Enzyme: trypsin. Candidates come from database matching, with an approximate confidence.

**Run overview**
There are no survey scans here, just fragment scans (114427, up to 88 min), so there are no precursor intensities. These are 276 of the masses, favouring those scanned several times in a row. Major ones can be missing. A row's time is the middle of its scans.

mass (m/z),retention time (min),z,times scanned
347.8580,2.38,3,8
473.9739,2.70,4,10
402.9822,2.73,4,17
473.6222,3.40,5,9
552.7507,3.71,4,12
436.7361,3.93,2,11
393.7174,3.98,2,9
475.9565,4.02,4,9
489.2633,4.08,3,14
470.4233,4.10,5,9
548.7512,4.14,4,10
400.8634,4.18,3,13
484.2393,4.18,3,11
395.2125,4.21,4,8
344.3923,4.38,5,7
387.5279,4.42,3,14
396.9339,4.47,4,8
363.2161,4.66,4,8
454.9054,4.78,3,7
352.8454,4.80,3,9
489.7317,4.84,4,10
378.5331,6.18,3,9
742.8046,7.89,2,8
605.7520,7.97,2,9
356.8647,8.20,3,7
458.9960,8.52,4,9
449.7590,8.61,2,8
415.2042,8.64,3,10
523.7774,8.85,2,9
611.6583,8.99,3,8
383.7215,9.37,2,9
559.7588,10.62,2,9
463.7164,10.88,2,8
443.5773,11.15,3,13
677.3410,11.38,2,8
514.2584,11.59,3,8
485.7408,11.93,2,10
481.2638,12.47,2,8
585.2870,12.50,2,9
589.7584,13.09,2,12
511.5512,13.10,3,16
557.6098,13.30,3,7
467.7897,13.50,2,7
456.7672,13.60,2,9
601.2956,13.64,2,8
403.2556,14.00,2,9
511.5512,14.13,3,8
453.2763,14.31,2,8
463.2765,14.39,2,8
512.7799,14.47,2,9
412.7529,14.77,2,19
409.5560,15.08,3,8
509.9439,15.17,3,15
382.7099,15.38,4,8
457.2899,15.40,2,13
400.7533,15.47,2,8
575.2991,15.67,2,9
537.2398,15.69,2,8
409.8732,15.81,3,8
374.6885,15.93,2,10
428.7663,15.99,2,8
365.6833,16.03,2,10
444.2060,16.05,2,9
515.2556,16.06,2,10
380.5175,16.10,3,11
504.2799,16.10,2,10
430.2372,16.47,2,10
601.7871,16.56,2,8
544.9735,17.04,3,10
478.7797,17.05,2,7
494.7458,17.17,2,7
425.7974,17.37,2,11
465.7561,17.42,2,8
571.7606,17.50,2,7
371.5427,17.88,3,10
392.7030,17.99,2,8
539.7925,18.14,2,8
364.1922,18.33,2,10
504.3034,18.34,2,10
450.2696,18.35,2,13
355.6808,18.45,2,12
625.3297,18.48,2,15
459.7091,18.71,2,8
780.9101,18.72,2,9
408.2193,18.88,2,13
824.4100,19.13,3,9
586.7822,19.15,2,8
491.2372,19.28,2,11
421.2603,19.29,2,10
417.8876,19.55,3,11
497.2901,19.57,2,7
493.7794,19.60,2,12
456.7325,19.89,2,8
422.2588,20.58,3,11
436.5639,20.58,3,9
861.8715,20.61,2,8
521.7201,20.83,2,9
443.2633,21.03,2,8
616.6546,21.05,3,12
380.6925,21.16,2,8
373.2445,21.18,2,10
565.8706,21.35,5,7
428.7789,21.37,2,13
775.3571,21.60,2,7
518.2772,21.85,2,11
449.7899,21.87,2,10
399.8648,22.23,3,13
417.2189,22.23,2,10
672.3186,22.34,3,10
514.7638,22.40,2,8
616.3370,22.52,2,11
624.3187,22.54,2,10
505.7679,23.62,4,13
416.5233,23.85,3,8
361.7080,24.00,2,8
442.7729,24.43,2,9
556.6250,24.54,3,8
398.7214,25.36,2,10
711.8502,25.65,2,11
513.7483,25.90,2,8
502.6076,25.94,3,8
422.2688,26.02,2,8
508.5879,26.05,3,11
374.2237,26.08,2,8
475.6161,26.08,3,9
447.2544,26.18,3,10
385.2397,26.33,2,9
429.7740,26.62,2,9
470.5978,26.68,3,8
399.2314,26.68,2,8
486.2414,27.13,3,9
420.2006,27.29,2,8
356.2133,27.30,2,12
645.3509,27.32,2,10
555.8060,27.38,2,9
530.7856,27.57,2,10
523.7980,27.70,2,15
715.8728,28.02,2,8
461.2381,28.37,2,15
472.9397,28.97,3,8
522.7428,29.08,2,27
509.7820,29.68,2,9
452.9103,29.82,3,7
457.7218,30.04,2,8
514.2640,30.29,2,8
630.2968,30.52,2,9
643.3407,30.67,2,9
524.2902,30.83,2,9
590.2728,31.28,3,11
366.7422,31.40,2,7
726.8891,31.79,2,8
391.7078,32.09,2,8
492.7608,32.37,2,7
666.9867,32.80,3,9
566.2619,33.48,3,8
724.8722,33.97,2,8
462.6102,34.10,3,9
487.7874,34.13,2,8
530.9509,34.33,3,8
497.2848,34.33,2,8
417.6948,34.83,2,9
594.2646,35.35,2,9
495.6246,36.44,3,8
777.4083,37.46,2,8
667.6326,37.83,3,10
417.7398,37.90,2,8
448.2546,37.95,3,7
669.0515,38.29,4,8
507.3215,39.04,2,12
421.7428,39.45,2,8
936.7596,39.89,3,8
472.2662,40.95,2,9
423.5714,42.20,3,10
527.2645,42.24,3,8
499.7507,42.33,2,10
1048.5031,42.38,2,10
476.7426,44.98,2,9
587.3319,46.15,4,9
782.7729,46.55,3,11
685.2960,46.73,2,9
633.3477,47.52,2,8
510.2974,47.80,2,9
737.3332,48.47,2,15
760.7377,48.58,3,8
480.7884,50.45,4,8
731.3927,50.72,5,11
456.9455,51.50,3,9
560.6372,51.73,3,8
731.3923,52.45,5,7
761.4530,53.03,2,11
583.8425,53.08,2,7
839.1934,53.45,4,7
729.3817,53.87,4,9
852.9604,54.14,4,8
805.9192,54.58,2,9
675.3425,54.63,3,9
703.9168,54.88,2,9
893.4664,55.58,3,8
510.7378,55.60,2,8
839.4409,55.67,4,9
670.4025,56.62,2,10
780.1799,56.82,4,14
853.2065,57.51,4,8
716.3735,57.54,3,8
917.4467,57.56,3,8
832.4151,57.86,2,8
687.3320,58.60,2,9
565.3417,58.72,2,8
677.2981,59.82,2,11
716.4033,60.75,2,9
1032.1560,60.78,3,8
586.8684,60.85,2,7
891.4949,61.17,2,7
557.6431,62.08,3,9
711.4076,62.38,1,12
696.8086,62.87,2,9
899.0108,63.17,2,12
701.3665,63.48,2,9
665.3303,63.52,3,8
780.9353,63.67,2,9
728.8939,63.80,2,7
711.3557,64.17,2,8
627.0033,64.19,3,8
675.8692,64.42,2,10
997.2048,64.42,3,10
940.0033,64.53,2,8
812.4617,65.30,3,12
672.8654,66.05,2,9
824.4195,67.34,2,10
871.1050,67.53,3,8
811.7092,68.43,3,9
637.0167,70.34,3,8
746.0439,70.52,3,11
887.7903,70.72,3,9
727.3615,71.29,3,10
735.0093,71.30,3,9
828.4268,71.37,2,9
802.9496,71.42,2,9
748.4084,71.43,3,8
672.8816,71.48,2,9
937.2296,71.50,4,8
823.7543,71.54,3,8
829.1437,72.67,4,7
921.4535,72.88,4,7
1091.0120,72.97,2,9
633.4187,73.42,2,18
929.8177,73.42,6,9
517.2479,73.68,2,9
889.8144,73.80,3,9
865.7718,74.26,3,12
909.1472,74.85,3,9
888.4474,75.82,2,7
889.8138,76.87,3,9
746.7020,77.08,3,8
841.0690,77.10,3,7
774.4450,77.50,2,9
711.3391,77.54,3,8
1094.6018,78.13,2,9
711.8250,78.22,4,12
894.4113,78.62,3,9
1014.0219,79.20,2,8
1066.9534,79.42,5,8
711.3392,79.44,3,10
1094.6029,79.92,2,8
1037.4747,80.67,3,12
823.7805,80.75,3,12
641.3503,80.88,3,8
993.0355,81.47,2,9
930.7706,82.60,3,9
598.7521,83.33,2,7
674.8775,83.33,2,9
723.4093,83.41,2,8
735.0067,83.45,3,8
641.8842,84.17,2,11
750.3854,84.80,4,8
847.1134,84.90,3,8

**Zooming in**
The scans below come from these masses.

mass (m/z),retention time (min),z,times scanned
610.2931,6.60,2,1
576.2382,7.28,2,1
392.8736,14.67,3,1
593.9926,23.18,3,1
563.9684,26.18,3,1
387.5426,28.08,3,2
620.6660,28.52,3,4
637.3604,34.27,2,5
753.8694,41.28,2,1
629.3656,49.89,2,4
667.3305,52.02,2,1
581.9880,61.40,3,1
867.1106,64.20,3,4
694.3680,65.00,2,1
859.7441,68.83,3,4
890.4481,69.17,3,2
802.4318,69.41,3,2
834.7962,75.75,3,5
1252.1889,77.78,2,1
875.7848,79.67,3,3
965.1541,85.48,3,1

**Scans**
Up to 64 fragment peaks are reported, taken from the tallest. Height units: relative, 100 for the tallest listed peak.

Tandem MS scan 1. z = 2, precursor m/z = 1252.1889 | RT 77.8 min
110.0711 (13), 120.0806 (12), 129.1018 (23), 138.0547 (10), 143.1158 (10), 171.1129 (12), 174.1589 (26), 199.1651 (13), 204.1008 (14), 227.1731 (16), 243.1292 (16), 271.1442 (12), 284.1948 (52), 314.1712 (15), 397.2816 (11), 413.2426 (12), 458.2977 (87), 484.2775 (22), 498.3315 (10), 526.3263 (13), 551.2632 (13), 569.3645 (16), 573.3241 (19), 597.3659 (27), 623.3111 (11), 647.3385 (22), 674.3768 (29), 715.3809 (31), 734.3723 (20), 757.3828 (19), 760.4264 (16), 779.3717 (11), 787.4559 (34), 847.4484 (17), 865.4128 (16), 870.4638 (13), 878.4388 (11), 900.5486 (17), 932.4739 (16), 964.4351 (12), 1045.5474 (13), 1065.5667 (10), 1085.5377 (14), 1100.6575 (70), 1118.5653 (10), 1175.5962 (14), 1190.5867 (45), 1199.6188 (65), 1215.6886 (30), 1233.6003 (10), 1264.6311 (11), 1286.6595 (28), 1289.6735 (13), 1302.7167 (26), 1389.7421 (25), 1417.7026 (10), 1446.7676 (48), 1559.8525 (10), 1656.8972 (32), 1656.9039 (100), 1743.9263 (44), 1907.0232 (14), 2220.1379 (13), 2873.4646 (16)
Assignments: 129.1018 [y1-H2O], 143.1158 [a2], 171.1129 [b2], 284.1948 [b3], 314.1712 [internal LEA], 397.2816 [b4], 458.2977 [y4], 498.3315 [a5], 526.3263 [b5], 569.3645 [a6], 573.3241 [y5], 597.3659 [b6], 674.3768 [y6], 715.3809 [y14-NH3++], 760.4264 [b7], 787.4559 [y7], 847.4484 [b8], 900.5486 [y8], 1045.5474 [y20-NH3++], 1100.6575 [y10], 1215.6886 [y11], 1302.7167 [y12], 1389.7421 [y13], 1446.7676 [y14], 1559.8525 [y15], 1656.9039 [y16], 1743.9263 [y17], 1907.0232 [y18], 2220.1379 [y21]
What it could be:
  GILLEAYSPLGSSN(+0.98)SLLLTDPTIK: highly likely

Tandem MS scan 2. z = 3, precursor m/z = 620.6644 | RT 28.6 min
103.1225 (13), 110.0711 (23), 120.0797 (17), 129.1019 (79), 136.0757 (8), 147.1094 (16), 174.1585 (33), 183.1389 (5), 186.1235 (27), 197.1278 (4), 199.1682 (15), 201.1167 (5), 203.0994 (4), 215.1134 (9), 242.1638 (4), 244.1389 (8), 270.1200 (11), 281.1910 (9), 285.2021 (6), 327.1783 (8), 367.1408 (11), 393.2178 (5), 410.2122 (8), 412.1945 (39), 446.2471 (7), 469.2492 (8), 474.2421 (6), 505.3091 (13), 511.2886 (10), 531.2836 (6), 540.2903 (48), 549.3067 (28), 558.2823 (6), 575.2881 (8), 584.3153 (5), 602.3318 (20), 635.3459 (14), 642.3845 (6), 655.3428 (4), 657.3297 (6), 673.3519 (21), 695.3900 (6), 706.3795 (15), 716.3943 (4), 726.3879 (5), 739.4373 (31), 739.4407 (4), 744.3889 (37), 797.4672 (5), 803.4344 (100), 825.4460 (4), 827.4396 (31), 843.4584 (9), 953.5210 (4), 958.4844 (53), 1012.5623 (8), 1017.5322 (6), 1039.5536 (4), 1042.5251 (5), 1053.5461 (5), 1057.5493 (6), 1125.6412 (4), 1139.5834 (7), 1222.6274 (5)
Assignments: 129.1019 [y1-H2O], 393.2178 [y3], 531.2836 [b5], 635.3459 [y5], 642.3845 [y6-CH4SO], 655.3428 [b7-H2O], 657.3297 [internal PALEM(+15.99)V], 673.3519 [b7], 706.3795 [y6], 716.3943 [a8], 739.4373 [y7-CH4SO], 744.3889 [b8], 803.4344 [y7], 825.4460 [b9-H2O], 843.4584 [b9], 958.4844 [b10], 1017.5322 [y9], 1039.5536 [b11-H2O], 1057.5493 [b11]
What it could be:
  KATETAAAVDVPALEM(+15.99)VK: almost certain

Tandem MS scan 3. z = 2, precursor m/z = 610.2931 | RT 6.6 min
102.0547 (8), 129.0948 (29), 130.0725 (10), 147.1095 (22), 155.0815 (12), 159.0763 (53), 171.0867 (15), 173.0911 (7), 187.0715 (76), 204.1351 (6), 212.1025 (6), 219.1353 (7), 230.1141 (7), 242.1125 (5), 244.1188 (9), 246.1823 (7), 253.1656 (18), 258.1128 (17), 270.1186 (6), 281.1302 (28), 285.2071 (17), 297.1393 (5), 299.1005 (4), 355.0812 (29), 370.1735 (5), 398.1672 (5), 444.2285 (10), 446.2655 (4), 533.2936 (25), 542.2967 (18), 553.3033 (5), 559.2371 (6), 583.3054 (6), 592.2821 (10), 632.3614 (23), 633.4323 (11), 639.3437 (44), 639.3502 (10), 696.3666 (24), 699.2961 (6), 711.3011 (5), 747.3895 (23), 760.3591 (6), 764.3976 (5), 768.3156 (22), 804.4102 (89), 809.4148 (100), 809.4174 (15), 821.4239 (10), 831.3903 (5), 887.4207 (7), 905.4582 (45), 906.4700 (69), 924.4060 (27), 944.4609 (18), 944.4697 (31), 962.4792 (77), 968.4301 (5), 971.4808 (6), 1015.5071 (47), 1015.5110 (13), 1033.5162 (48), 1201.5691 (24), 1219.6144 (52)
Assignments: 102.0547 [imm. E], 159.0763 [a2], 187.0715 [b2], 230.1141 [a3], 246.1823 [y2], 398.1672 [b5-H2O], 444.2285 [y9-H2O++], 446.2655 [y4], 533.2936 [y5], 632.3614 [y6], 747.3895 [y7], 804.4102 [y8], 905.4582 [y9], 944.4697 [y10-H2O], 962.4792 [y10], 1015.5071 [y11-H2O], 1033.5162 [y11]
What it could be:
  GEAGTGDVSEAVK: almost certain

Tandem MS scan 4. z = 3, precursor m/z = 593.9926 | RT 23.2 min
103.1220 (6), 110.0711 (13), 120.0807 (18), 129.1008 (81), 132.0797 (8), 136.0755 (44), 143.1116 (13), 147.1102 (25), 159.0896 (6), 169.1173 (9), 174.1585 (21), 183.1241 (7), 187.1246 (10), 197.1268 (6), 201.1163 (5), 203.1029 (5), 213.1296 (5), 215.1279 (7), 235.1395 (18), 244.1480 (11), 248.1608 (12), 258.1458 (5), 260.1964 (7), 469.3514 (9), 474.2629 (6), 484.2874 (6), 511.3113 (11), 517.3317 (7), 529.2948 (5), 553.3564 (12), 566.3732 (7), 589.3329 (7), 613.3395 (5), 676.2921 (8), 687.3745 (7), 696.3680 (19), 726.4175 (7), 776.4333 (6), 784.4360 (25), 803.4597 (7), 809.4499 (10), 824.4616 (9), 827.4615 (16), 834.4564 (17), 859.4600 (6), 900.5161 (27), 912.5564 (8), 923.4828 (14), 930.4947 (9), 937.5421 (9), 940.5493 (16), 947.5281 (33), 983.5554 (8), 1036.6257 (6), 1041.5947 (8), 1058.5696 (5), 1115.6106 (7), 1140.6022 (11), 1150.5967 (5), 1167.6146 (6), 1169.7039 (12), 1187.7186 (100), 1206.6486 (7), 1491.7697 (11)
Assignments: 110.0711 [imm. H], 129.1008 [y1-H2O], 147.1102 [y1], 260.1964 [y2], 696.3680 [y6], 776.4333 [y14++], 824.4616 [y7], 937.5421 [y8], 1036.6257 [y9]
What it could be:
  INSEDLAVLKPSDHLK with an M+1 precursor: highly likely

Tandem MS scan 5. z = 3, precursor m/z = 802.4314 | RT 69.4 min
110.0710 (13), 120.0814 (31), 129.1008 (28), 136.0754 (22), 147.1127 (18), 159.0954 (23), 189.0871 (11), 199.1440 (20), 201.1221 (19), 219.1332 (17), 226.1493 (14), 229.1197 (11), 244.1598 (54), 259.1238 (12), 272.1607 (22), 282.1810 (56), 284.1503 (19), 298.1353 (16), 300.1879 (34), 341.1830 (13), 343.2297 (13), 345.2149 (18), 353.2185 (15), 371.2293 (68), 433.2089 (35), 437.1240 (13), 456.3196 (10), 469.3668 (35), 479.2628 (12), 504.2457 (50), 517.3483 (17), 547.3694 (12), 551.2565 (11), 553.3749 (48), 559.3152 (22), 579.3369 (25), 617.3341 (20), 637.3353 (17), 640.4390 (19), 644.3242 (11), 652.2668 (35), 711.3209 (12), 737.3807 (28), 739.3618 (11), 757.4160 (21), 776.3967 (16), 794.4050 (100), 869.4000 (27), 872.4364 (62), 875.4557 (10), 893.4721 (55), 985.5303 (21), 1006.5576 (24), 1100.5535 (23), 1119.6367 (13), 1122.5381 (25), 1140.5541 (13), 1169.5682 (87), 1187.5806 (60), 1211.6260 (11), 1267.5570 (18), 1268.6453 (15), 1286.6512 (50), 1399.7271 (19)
Assignments: 120.0814 [imm. F], 129.1008 [y1-H2O], 147.1127 [y1], 189.0871 [internal TS], 201.1221 [internal DL-CO], 229.1197 [internal DL], 298.1353 [b3-NH3], 345.2149 [y3], 433.2089 [internal SFTP], 644.3242 [b6], 737.3807 [y7], 757.4160 [b7], 776.3967 [y8-H2O], 794.4050 [y8], 872.4364 [b8], 875.4557 [y9-H2O], 893.4721 [y9], 985.5303 [b9], 1006.5576 [y10], 1100.5535 [b10], 1119.6367 [y11], 1169.5682 [b11-H2O], 1187.5806 [b11], 1268.6453 [b12-H2O], 1286.6512 [b12], 1399.7271 [b13]
What it could be:
  KADLDTLDIDSVLLVGGTSFTPK: almost certain

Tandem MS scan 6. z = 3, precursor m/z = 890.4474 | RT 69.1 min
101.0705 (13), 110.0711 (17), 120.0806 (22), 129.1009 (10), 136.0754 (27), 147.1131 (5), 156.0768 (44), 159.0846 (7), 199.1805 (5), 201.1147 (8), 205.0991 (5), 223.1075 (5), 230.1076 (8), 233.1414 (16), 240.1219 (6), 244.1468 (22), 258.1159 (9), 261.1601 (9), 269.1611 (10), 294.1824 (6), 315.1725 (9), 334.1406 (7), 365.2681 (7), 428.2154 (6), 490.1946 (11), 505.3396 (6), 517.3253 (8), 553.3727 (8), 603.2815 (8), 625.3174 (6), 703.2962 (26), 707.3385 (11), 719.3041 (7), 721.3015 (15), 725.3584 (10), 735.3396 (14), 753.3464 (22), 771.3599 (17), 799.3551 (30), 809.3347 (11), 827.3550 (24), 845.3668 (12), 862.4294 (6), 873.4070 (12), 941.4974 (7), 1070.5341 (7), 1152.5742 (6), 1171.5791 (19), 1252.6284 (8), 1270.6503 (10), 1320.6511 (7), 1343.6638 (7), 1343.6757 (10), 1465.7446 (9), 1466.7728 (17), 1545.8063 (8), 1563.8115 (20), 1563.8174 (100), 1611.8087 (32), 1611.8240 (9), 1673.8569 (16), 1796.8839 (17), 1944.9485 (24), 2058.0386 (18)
Assignments: 101.0705 [imm. Q], 110.0711 [imm. H], 120.0806 [imm. F], 147.1131 [y1], 205.0991 [a2], 294.1824 [internal PPV], 490.1946 [b4], 603.2815 [b5], 941.4974 [y8], 1070.5341 [y9], 1171.5791 [y10], 1252.6284 [y11-H2O], 1270.6503 [y11], 1466.7728 [y13], 1545.8063 [y14-H2O], 1563.8174 [y14], 1673.8569 [y15-H2O]
What it could be:
  MTQELFLDQPPVVTELFNHDAPK: highly likely

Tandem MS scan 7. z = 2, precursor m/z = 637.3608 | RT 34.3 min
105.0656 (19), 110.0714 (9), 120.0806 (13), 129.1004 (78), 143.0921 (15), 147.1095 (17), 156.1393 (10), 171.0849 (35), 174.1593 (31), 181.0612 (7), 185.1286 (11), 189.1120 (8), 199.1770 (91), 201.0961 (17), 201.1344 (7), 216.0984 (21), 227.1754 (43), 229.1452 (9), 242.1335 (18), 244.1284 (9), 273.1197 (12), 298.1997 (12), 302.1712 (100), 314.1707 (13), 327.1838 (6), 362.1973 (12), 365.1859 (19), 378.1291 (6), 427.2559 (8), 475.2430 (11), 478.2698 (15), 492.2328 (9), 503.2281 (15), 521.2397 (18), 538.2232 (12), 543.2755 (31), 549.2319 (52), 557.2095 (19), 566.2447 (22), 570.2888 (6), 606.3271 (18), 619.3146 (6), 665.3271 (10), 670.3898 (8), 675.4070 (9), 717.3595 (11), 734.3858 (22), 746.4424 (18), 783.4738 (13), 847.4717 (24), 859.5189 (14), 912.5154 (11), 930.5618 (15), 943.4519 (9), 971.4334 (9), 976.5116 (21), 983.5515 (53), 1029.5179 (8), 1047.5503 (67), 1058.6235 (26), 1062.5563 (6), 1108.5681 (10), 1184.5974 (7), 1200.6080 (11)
Assignments: 227.1754 [b2], 314.1707 [internal IAE], 365.1859 [y3], 427.2559 [b4], 478.2698 [y4], 606.3271 [y5], 670.3898 [y6-CH4SO], 717.3595 [y6-NH3], 734.3858 [y6], 783.4738 [y7-CH4SO], 847.4717 [y7], 912.5154 [y8-CH4SO], 976.5116 [y8], 983.5515 [y9-CH4SO], 1047.5503 [y9]
What it could be:
  LIAELQQIM(+15.99)AK: almost certain

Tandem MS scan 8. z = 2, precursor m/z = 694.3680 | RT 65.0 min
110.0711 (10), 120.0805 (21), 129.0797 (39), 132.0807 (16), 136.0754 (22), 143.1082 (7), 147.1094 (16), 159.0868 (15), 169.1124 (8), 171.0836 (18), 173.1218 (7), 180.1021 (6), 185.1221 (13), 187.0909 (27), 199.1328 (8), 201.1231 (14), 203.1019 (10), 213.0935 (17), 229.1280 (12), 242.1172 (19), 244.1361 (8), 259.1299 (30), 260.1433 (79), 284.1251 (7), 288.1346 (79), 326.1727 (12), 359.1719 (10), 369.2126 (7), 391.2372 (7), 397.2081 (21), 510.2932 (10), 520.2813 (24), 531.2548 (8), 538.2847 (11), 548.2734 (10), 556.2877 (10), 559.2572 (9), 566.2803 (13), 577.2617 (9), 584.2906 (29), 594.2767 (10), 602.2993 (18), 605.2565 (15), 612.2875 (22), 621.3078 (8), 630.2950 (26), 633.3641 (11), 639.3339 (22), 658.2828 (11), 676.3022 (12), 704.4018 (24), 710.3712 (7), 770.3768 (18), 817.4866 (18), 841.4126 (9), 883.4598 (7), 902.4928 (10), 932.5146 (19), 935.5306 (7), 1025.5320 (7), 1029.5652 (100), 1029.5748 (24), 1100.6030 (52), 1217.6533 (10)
Assignments: 284.1251 [internal APD], 288.1346 [b2], 326.1727 [internal PDI], 359.1719 [b3], 391.2372 [y3], 397.2081 [internal APDI], 510.2932 [internal PDIAI], 520.2813 [y4], 633.3641 [y5], 639.3339 [internal PDIAIE], 704.4018 [y6], 817.4866 [y7], 932.5146 [y8], 1029.5652 [y9], 1100.6030 [y10]
What it could be:
  TWAPDIAIEMLK: almost certain

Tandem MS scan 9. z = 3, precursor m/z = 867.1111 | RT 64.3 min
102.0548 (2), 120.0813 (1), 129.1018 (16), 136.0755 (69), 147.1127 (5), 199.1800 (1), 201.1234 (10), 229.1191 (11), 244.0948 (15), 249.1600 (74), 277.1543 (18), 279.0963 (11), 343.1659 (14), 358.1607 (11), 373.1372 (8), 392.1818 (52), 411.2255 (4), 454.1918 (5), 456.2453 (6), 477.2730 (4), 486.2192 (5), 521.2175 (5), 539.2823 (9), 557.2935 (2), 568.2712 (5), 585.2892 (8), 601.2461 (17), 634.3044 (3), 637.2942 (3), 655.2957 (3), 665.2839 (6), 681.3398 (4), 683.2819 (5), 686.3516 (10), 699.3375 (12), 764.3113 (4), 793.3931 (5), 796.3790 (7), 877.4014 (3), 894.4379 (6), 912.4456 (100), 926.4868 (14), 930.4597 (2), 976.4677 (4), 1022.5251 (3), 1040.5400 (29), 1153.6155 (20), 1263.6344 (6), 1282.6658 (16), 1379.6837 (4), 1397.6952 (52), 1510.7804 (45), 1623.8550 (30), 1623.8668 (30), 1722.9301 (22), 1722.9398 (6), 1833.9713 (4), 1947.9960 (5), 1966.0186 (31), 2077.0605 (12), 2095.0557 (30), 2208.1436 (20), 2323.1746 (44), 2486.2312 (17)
Assignments: 102.0548 [imm. E], 120.0813 [imm. F], 129.1018 [y1-H2O], 136.0755 [imm. Y], 147.1127 [y1], 201.1234 [internal DL-CO], 229.1191 [internal DL], 244.0948 [internal EN], 249.1600 [a2], 277.1543 [b2], 279.0963 [internal YD], 358.1607 [internal DLE], 373.1372 [internal ENE], 392.1818 [b3], 411.2255 [y3], 456.2453 [internal NEVL], 486.2192 [internal LENE], 539.2823 [y5], 634.3044 [b5], 686.3516 [y6], 877.4014 [b7], 894.4379 [y8-H2O], 912.4456 [y8], 926.4868 [y16++], 976.4677 [b8], 1022.5251 [y9-H2O], 1040.5400 [y9], 1153.6155 [y10], 1282.6658 [y11], 1379.6837 [y12-H2O], 1397.6952 [y12], 1510.7804 [y13], 1623.8668 [y14], 1722.9301 [y15], 1833.9713 [y16-H2O], 1947.9960 [y17-H2O], 1966.0186 [y17], 2077.0605 [y18-H2O], 2095.0557 [y18], 2208.1436 [y19], 2323.1746 [y20], 2486.2312 [y21]
What it could be:
  IYDLENEVLIDELKPEFAGYTK: almost certain

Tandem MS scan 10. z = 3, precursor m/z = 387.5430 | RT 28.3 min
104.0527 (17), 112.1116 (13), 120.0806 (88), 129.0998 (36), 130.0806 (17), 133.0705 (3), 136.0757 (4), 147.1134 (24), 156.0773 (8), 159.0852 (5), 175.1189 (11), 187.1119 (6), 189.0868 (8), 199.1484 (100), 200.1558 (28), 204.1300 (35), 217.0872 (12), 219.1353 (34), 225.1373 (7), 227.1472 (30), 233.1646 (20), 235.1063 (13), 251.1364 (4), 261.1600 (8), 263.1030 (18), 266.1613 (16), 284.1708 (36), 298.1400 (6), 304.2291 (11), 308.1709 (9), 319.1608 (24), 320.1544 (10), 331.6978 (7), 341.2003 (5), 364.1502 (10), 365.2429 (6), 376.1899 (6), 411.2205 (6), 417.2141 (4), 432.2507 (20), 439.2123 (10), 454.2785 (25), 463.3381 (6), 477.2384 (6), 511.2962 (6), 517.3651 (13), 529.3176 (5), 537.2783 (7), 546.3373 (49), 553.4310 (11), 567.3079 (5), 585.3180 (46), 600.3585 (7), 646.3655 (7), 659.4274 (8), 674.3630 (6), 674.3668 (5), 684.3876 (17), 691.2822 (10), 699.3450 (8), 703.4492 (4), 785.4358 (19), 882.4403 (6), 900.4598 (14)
Assignments: 104.0527 [imm. M], 120.0806 [imm. F], 147.1134 [y1], 233.1646 [a2], 261.1600 [b2], 266.1613 [y2-H2O], 284.1708 [y2], 308.1709 [internal GIH], 364.1502 [internal FDT], 376.1899 [b3], 439.2123 [internal MGIH], 454.2785 [y4], 477.2384 [b4], 585.3180 [y5], 684.3876 [y6], 785.4358 [y7], 900.4598 [y8]
What it could be:
  IFDTVMGIHK: almost certain

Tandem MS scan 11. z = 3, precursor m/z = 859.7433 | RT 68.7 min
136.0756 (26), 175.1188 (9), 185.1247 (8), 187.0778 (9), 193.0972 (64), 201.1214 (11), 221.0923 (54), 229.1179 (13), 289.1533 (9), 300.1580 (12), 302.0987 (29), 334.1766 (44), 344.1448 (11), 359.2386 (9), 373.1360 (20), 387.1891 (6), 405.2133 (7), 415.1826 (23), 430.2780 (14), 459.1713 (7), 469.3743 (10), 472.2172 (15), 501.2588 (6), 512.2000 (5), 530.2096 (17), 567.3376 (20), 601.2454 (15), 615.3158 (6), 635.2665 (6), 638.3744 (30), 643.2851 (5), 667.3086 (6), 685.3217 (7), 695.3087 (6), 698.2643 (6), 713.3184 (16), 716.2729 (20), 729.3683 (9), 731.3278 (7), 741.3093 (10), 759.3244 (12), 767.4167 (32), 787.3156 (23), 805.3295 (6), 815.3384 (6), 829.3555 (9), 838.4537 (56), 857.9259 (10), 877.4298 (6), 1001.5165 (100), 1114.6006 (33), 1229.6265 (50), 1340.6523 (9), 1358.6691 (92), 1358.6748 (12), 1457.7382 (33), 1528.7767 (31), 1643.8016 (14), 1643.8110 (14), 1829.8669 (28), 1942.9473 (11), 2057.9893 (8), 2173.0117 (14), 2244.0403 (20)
Assignments: none made
What it could be: unassigned

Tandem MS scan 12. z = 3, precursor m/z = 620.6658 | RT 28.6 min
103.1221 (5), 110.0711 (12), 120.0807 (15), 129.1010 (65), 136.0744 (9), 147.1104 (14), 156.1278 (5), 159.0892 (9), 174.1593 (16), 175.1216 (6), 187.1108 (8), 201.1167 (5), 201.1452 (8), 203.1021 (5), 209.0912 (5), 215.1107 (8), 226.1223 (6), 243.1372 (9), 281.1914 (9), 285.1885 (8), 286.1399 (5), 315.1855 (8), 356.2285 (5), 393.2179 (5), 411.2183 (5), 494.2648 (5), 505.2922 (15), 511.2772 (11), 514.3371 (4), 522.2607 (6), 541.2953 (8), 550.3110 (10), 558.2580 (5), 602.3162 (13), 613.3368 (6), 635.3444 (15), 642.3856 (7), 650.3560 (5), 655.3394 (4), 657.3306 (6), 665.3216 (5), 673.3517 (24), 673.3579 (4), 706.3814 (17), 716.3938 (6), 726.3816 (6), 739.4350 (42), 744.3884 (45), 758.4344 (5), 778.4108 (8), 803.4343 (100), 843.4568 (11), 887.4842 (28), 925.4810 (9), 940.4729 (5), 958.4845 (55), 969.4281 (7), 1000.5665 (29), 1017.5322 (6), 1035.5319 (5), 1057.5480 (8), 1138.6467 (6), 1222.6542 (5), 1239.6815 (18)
The same precursor as scan 2 and at about the same time. Shared peaks include scan 2's b9, b10, b11, y3, y5, y6, y7 and y9.
Assignments: 129.1010 [y1-H2O], 147.1104 [y1], 286.1399 [internal AVD], 393.2179 [y3], 522.2607 [y4], 558.2580 [internal PALEM(+15.99)], 602.3162 [b6], 635.3444 [y5], 642.3856 [y6-CH4SO], 655.3394 [b7-H2O], 657.3306 [internal PALEM(+15.99)V], 673.3517 [b7], 706.3814 [y6], 716.3938 [a8], 726.3816 [b8-H2O], 739.4350 [y7-CH4SO], 744.3884 [b8], 803.4343 [y7], 843.4568 [b9], 940.4729 [b10-H2O], 958.4845 [b10], 1017.5322 [y9], 1057.5480 [b11]
What it could be:
  KATETAAAVDVPALEM(+15.99)VK: almost certain

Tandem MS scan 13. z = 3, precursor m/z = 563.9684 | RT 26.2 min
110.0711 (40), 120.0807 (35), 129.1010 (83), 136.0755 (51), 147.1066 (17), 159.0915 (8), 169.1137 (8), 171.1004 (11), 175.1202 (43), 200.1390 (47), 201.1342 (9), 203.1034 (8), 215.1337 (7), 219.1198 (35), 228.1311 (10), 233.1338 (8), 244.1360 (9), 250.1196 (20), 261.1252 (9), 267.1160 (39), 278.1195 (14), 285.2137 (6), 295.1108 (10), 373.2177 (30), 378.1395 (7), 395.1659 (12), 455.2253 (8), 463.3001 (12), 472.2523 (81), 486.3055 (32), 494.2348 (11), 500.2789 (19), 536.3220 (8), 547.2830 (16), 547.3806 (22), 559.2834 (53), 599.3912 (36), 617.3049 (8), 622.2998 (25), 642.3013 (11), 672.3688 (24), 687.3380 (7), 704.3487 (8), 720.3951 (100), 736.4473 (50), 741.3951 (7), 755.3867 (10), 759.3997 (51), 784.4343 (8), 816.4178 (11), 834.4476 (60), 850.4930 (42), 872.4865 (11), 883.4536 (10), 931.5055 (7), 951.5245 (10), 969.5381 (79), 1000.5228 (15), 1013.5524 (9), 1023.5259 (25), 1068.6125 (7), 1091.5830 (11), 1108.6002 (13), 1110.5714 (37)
Assignments: 110.0711 [imm. H], 175.1202 [y1], 200.1390 [a2], 228.1311 [b2], 395.1659 [internal QEH], 455.2253 [y4-NH3], 472.2523 [y4], 494.2348 [internal QEHV], 559.2834 [y5], 622.2998 [b5], 672.3688 [y6], 741.3951 [y7-H2O], 759.3997 [y7], 872.4865 [y8], 931.5055 [b8], 951.5245 [y9-H2O], 969.5381 [y9], 1000.5228 [b9-H2O], 1068.6125 [y10]
What it could be:
  NIQEHVPLSLSPAER: almost certain

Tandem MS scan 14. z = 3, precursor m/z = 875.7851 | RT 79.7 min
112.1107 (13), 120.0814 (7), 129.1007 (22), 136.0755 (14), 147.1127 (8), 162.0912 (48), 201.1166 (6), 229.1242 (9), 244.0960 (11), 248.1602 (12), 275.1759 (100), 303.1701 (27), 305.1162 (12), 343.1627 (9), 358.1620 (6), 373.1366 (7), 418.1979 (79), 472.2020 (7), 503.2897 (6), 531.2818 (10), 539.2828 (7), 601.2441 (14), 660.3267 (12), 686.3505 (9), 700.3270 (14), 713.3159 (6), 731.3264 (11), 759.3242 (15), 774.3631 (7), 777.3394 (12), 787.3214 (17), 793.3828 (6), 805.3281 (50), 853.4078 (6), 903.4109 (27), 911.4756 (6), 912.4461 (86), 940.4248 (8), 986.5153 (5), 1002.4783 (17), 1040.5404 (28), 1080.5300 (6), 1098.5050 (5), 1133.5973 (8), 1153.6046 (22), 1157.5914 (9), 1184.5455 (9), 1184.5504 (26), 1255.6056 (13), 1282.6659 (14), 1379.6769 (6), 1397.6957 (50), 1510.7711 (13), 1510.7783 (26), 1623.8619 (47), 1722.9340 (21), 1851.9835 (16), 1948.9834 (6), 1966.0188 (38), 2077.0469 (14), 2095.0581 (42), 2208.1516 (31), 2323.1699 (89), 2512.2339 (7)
Against scan 9, the neutral mass is about 26.02 Da heavier. Shared peaks include scan 9's y12, y13, y14, y15, y17, y18, y19 and y20. Shifted by that mass: that scan's b2 to 303.1701, b3 to 418.1979, b5 to 660.3267, b7 to 903.4109, b8 to 1002.4783.
Assignments: 112.1107 [a1], 120.0814 [imm. F], 129.1007 [y1-H2O], 136.0755 [imm. Y], 147.1127 [y1], 248.1602 [y2], 275.1759 [a2], 303.1701 [b2], 343.1627 [internal NEV], 358.1620 [internal DLE], 373.1366 [internal ENE], 418.1979 [b3], 472.2020 [internal DLEN], 503.2897 [a4], 531.2818 [b4], 539.2828 [y5], 660.3267 [b5], 686.3505 [y6], 774.3631 [b6], 903.4109 [b7], 912.4461 [y8], 1002.4783 [b8], 1040.5404 [y9], 1282.6659 [y11], 1379.6769 [y12-H2O], 1397.6957 [y12], 1510.7783 [y13], 1623.8619 [y14], 1722.9340 [y15], 1851.9835 [y16], 1948.9834 [y17-NH3], 1966.0188 [y17], 2077.0469 [y18-H2O], 2095.0581 [y18], 2208.1516 [y19], 2323.1699 [y20]
What it could be:
  (+26.02)-IYDLENEVLIDELKPEFAGYTK: highly likely

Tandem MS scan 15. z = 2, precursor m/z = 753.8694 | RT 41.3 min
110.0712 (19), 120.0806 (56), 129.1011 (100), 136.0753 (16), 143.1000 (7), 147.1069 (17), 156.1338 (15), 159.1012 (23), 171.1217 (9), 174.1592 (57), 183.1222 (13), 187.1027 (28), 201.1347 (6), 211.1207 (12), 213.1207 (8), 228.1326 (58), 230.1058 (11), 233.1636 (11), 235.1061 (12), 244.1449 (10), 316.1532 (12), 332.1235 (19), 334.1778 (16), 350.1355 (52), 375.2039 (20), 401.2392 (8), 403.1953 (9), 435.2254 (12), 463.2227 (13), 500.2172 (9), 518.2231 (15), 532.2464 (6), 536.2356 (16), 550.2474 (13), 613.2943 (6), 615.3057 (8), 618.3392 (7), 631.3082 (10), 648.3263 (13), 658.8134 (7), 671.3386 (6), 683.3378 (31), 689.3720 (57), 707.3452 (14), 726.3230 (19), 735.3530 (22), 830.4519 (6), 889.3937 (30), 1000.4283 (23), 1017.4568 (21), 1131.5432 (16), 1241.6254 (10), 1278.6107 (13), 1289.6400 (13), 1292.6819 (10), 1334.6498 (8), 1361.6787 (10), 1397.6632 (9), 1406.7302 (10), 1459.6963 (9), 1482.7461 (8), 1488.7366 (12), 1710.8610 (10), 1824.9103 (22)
Assignments: 120.0806 [imm. F], 129.1011 [y1-H2O], 136.0753 [imm. Y], 228.1326 [b2], 332.1235 [internal YGE-H2O], 350.1355 [internal YGE], 375.2039 [b3], 500.2172 [y8-H2O++], 726.3230 [y6], 889.3937 [y7], 1000.4283 [y8-NH3], 1017.4568 [y8]
What it could be:
  LNFIQYGEETYK with an M+2 precursor: highly likely

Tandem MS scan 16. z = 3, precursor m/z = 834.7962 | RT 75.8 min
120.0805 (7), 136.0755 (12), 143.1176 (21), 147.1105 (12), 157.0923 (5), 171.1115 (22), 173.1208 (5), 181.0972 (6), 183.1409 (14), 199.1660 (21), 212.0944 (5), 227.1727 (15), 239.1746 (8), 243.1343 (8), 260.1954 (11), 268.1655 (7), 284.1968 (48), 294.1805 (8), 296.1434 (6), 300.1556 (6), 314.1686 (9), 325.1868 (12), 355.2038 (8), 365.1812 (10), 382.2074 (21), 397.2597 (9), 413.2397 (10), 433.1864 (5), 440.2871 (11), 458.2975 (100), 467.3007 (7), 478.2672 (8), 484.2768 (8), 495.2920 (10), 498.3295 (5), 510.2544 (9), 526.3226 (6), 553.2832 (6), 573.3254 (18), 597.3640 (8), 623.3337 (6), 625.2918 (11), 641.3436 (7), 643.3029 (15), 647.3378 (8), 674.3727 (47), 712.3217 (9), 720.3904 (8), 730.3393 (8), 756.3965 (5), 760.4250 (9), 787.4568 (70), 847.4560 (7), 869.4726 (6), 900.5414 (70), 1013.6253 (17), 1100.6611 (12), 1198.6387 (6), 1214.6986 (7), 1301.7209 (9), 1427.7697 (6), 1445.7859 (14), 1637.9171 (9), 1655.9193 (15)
Relative to scan 1, the neutral mass is about 1.00 Da lighter. The peaks in common include scan 1's b7, b8, y4, y5, y6, y7, y8 and y10. Shifted by that mass: that scan's y11 to 1214.6986, y12 to 1301.7209, y14 to 1445.7859, y16 to 1655.9193.
Assignments: 136.0755 [imm. Y], 143.1176 [a2], 147.1105 [y1], 171.1115 [b2], 243.1343 [internal LE], 260.1954 [y2], 268.1655 [internal PLG], 284.1968 [b3], 314.1686 [internal LEA], 440.2871 [y4-H2O], 458.2975 [y4], 498.3295 [a5], 526.3226 [b5], 573.3254 [y5], 597.3640 [b6], 674.3727 [y6], 760.4250 [b7], 787.4568 [y7], 847.4560 [b8], 900.5414 [y8], 1013.6253 [y9], 1100.6611 [y10], 1214.6986 [y11], 1301.7209 [y12], 1427.7697 [y14-H2O], 1445.7859 [y14], 1637.9171 [y16-H2O], 1655.9193 [y16]
What it could be:
  GILLEAYSPLGSSNSLLLTDPTIK: almost certain

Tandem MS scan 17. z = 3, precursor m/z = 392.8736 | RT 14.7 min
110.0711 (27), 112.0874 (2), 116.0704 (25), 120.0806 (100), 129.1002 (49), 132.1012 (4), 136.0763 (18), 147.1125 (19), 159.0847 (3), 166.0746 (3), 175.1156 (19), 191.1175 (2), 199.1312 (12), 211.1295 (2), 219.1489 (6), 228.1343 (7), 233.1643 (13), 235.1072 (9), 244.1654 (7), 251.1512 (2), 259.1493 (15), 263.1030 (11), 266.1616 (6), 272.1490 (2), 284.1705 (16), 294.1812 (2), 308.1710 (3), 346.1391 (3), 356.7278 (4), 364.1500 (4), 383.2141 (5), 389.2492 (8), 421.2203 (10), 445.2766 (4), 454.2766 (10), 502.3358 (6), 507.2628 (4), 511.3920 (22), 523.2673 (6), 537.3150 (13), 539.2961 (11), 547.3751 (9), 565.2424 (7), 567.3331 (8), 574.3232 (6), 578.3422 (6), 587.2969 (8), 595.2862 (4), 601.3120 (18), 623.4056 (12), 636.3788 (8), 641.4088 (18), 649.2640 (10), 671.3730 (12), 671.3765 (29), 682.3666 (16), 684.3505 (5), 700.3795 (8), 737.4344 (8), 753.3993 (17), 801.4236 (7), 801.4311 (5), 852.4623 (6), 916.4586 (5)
Relative to scan 10, the neutral mass is about 15.99 Da heavier. The peaks in common include scan 10's y1, y2 and y4. Shifted by that mass: that scan's y5 to 601.3120, y6 to 700.3795, y7 to 801.4311, y8 to 916.4586.
Assignments: 110.0711 [imm. H], 120.0806 [imm. F], 147.1125 [y1], 199.1312 [y3++], 233.1643 [a2], 266.1616 [y2-H2O], 284.1705 [y2], 308.1710 [internal GIH], 346.1391 [internal FDT-H2O], 364.1500 [internal FDT], 454.2766 [y4], 537.3150 [y5-CH4SO], 601.3120 [y5], 636.3788 [y6-CH4SO], 700.3795 [y6], 737.4344 [y7-CH4SO], 801.4311 [y7], 916.4586 [y8]
What it could be:
  IFDTVM(+15.99)GIHK: almost certain

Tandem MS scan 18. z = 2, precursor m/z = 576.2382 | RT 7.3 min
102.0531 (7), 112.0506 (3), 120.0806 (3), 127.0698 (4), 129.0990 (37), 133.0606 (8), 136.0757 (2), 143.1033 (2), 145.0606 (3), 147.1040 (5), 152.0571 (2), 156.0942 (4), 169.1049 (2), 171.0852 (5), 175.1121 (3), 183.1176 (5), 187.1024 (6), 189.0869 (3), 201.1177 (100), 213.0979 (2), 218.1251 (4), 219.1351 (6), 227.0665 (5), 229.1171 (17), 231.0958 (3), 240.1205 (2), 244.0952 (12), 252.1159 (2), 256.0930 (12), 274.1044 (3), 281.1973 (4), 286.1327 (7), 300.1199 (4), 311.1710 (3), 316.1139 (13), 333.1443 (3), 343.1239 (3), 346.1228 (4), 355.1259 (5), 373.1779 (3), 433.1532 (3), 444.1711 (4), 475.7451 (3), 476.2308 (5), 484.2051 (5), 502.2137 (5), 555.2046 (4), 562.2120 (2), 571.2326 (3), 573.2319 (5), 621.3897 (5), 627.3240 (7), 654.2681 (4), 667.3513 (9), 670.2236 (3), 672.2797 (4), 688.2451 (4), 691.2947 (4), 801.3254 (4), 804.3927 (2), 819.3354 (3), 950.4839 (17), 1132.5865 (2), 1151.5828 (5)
Assignments: 229.1171 [b2], 316.1139 [y3-NH3], 333.1443 [y3], 373.1779 [b4], 444.1711 [y4-H2O], 484.2051 [b5-H2O], 502.2137 [b5], 571.2326 [b6-H2O], 672.2797 [b7-H2O], 801.3254 [b8-H2O], 819.3354 [b8]
What it could be:
  DIGSESTEDQA: more likely than not

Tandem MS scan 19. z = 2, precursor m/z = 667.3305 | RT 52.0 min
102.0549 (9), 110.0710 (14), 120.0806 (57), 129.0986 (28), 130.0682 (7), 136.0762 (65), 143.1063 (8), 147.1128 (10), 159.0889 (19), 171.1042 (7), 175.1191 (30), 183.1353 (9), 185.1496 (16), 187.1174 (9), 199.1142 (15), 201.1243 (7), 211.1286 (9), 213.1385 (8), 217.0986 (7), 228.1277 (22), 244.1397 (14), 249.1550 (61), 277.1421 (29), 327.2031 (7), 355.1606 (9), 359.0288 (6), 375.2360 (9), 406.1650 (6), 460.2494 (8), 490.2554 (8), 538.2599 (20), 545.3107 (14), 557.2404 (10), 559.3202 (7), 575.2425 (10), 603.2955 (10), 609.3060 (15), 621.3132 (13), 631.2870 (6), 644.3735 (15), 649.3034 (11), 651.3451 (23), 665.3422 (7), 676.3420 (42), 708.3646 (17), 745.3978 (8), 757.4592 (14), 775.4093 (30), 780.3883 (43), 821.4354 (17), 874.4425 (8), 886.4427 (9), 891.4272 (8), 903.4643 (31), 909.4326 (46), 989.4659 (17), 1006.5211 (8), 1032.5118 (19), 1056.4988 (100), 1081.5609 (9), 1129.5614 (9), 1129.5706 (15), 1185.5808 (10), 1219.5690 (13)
Assignments: 102.0549 [imm. E], 120.0806 [imm. F], 159.0889 [imm. W], 175.1191 [y1], 355.1606 [internal PEQ], 375.2360 [y3], 676.3420 [y5], 775.4093 [y6], 886.4427 [y7-NH3], 903.4643 [y7], 1032.5118 [y8], 1129.5614 [y9]
What it could be:
  FGPEQVWDSIR: almost certain
Another precursor seems to contribute: LYFEELSFER/2 at m/z 666.83, with 538.2599 [y4], 651.3451 [y5], 780.3883 [y6], 909.4326 [y7], 1056.4988 [y8], 1219.5690 [y9]

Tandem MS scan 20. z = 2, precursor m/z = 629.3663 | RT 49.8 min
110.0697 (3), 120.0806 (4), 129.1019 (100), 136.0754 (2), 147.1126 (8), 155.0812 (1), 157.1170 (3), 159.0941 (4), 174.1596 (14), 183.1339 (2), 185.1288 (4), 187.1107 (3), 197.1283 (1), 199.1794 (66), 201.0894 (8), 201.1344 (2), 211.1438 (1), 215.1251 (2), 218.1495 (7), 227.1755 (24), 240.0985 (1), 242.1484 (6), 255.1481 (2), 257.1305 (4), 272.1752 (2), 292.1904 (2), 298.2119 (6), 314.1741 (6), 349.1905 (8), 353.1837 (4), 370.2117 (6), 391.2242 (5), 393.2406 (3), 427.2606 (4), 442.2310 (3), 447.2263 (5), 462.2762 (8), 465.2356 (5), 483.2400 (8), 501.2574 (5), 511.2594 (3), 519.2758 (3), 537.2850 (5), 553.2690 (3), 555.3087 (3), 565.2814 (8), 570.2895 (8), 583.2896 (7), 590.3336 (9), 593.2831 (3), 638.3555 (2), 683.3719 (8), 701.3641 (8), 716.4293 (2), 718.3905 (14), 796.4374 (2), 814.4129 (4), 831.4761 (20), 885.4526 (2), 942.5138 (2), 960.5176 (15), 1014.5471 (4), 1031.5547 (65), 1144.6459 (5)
Against scan 7, this peptide measures about 15.99 Da lighter. Recurring here: that scan's b2. Shifted by that mass: that scan's y3 to 349.1905, y4 to 462.2762, y5 to 590.3336, y6 to 718.3905, y7 to 831.4761.
Assignments: 129.1019 [y1-H2O], 147.1126 [y1], 185.1288 [internal IA], 199.1794 [a2], 218.1495 [y2], 227.1755 [b2], 242.1484 [internal LQ], 298.2119 [b3], 349.1905 [y3], 370.2117 [internal LQQ], 442.2310 [internal AELQ], 462.2762 [y4], 590.3336 [y5], 701.3641 [y6-NH3], 718.3905 [y6], 831.4761 [y7], 942.5138 [y8-H2O], 960.5176 [y8], 1031.5547 [y9], 1144.6459 [y10]
What it could be:
  LIAELQQIMAK: almost certain

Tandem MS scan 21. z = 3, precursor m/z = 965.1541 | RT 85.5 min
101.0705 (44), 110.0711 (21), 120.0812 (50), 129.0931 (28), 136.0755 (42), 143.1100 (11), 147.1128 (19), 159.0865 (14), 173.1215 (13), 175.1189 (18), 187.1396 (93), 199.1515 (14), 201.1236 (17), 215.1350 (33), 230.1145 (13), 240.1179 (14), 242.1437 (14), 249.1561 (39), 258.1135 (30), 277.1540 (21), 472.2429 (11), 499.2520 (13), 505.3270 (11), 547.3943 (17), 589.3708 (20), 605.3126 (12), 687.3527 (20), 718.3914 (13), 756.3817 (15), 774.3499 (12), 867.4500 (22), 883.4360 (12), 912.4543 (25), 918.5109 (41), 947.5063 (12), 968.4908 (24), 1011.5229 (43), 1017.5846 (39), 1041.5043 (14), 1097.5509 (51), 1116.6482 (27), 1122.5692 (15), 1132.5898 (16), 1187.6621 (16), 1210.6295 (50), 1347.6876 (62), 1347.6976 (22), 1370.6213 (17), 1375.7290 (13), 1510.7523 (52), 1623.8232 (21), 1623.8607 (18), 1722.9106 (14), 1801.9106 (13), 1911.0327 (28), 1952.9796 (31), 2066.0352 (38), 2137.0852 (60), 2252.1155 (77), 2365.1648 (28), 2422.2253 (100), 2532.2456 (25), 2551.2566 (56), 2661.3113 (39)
Assignments: 101.0705 [imm. Q], 110.0711 [imm. H], 136.0755 [imm. Y], 175.1189 [y1], 201.1236 [internal VT], 215.1350 [b2], 277.1540 [internal IY], 472.2429 [b4], 589.3708 [y5], 867.4500 [y7], 968.4908 [y8], 1097.5509 [y9], 1210.6295 [y10], 1347.6876 [y11], 1510.7523 [y12], 1623.8232 [y13], 1722.9106 [y14], 1952.9796 [y16], 2066.0352 [y17], 2137.0852 [y18], 2252.1155 [y19], 2365.1648 [y20], 2422.2253 [y21], 2551.2566 [y22], 2661.3113 [y23-H2O]
What it could be:
  TLQEGLDALDDVIYHLETYDVTTIR: almost certain

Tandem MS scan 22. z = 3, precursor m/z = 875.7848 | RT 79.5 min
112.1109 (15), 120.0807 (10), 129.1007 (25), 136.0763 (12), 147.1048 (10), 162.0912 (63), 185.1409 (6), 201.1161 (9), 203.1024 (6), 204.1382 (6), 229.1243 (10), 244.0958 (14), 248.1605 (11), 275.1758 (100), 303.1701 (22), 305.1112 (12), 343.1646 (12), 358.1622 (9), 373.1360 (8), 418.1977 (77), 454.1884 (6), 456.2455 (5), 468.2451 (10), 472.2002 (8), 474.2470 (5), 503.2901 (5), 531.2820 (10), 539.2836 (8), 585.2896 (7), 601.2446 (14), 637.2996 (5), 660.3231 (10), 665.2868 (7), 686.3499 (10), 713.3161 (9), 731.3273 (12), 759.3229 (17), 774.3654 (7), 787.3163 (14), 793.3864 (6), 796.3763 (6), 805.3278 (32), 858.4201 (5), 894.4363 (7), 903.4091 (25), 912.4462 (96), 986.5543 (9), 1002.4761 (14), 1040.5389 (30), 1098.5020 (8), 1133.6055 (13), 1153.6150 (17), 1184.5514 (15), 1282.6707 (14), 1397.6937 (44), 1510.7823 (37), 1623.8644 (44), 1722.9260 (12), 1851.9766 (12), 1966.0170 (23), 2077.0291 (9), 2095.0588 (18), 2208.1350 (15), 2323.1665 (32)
The same precursor as scan 14 and at about the same time. Shared peaks include scan 14's y13, y14, y15, y16, y17, y18, y19 and y20.
Assignments: 112.1109 [a1], 120.0807 [imm. F], 129.1007 [y1-H2O], 136.0763 [imm. Y], 248.1605 [y2], 275.1758 [a2], 303.1701 [b2], 358.1622 [internal DLE], 373.1360 [internal ENE], 418.1977 [b3], 456.2455 [internal NEVL], 468.2451 [y4], 472.2002 [internal DLEN], 503.2901 [a4], 531.2820 [b4], 539.2836 [y5], 660.3231 [b5], 686.3499 [y6], 774.3654 [b6], 894.4363 [y8-H2O], 903.4091 [b7], 912.4462 [y8], 1002.4761 [b8], 1040.5389 [y9], 1153.6150 [y10], 1282.6707 [y11], 1397.6937 [y12], 1510.7823 [y13], 1623.8644 [y14], 1722.9260 [y15], 1851.9766 [y16], 1966.0170 [y17], 2095.0588 [y18], 2208.1350 [y19], 2323.1665 [y20]
What it could be:
  (+26.02)-IYDLENEVLIDELKPEFAGYTK: highly likely

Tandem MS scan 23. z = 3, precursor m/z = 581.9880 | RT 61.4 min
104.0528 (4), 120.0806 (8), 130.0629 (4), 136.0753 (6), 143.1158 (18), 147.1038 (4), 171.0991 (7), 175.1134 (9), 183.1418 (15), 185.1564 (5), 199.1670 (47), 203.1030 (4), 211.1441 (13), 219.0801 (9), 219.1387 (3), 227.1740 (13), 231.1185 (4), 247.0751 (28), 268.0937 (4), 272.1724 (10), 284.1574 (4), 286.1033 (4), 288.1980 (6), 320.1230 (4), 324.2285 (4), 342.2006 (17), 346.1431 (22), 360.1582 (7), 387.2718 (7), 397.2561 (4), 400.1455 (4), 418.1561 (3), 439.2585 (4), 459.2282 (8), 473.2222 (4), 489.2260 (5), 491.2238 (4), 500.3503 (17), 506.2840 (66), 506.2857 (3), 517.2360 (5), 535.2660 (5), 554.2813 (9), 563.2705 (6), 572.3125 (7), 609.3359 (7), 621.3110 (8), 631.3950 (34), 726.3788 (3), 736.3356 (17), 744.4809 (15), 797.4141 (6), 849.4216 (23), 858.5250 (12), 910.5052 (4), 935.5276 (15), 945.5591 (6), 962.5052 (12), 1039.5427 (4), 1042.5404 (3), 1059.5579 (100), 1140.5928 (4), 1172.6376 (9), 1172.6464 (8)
Assignments: 104.0528 [imm. M], 211.1441 [internal LP], 219.0801 [internal DM-CO], 227.1740 [b2], 231.1185 [internal MV], 247.0751 [internal DM], 272.1724 [y2], 324.2285 [internal LPL], 342.2006 [b3], 346.1431 [internal DMV], 360.1582 [y6-NH3++], 439.2585 [internal PLID], 459.2282 [internal LDMV], 506.2840 [y4], 554.2813 [internal PLIDD], 572.3125 [b5], 621.3110 [y5], 736.3356 [y6], 849.4216 [y7], 962.5052 [y8], 1042.5404 [y9-NH3], 1059.5579 [y9], 1172.6464 [y10]
What it could be:
  ILDMVLPLIDDPHPR: almost certain

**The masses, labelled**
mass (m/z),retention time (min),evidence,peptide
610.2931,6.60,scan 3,GEAGTGDVSEAVK
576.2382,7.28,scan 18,DIGSESTEDQA (uncertain)
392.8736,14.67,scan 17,IFDTVM(+15.99)GIHK
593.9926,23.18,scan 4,INSEDLAVLKPSDHLK with an M+1 precursor
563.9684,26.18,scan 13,NIQEHVPLSLSPAER
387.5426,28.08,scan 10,IFDTVMGIHK
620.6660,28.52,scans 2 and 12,KATETAAAVDVPALEM(+15.99)VK
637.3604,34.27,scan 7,LIAELQQIM(+15.99)AK
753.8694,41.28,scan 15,LNFIQYGEETYK with an M+2 precursor
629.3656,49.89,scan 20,LIAELQQIMAK
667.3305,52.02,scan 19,FGPEQVWDSIR
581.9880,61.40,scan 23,ILDMVLPLIDDPHPR
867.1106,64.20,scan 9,IYDLENEVLIDELKPEFAGYTK
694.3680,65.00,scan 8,TWAPDIAIEMLK
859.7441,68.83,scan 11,unknown
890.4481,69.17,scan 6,MTQELFLDQPPVVTELFNHDAPK
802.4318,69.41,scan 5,KADLDTLDIDSVLLVGGTSFTPK
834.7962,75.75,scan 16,GILLEAYSPLGSSNSLLLTDPTIK
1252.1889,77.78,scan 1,GILLEAYSPLGSSN(+0.98)SLLLTDPTIK
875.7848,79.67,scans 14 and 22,(+26.02)-IYDLENEVLIDELKPEFAGYTK
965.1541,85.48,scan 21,TLQEGLDALDDVIYHLETYDVTTIR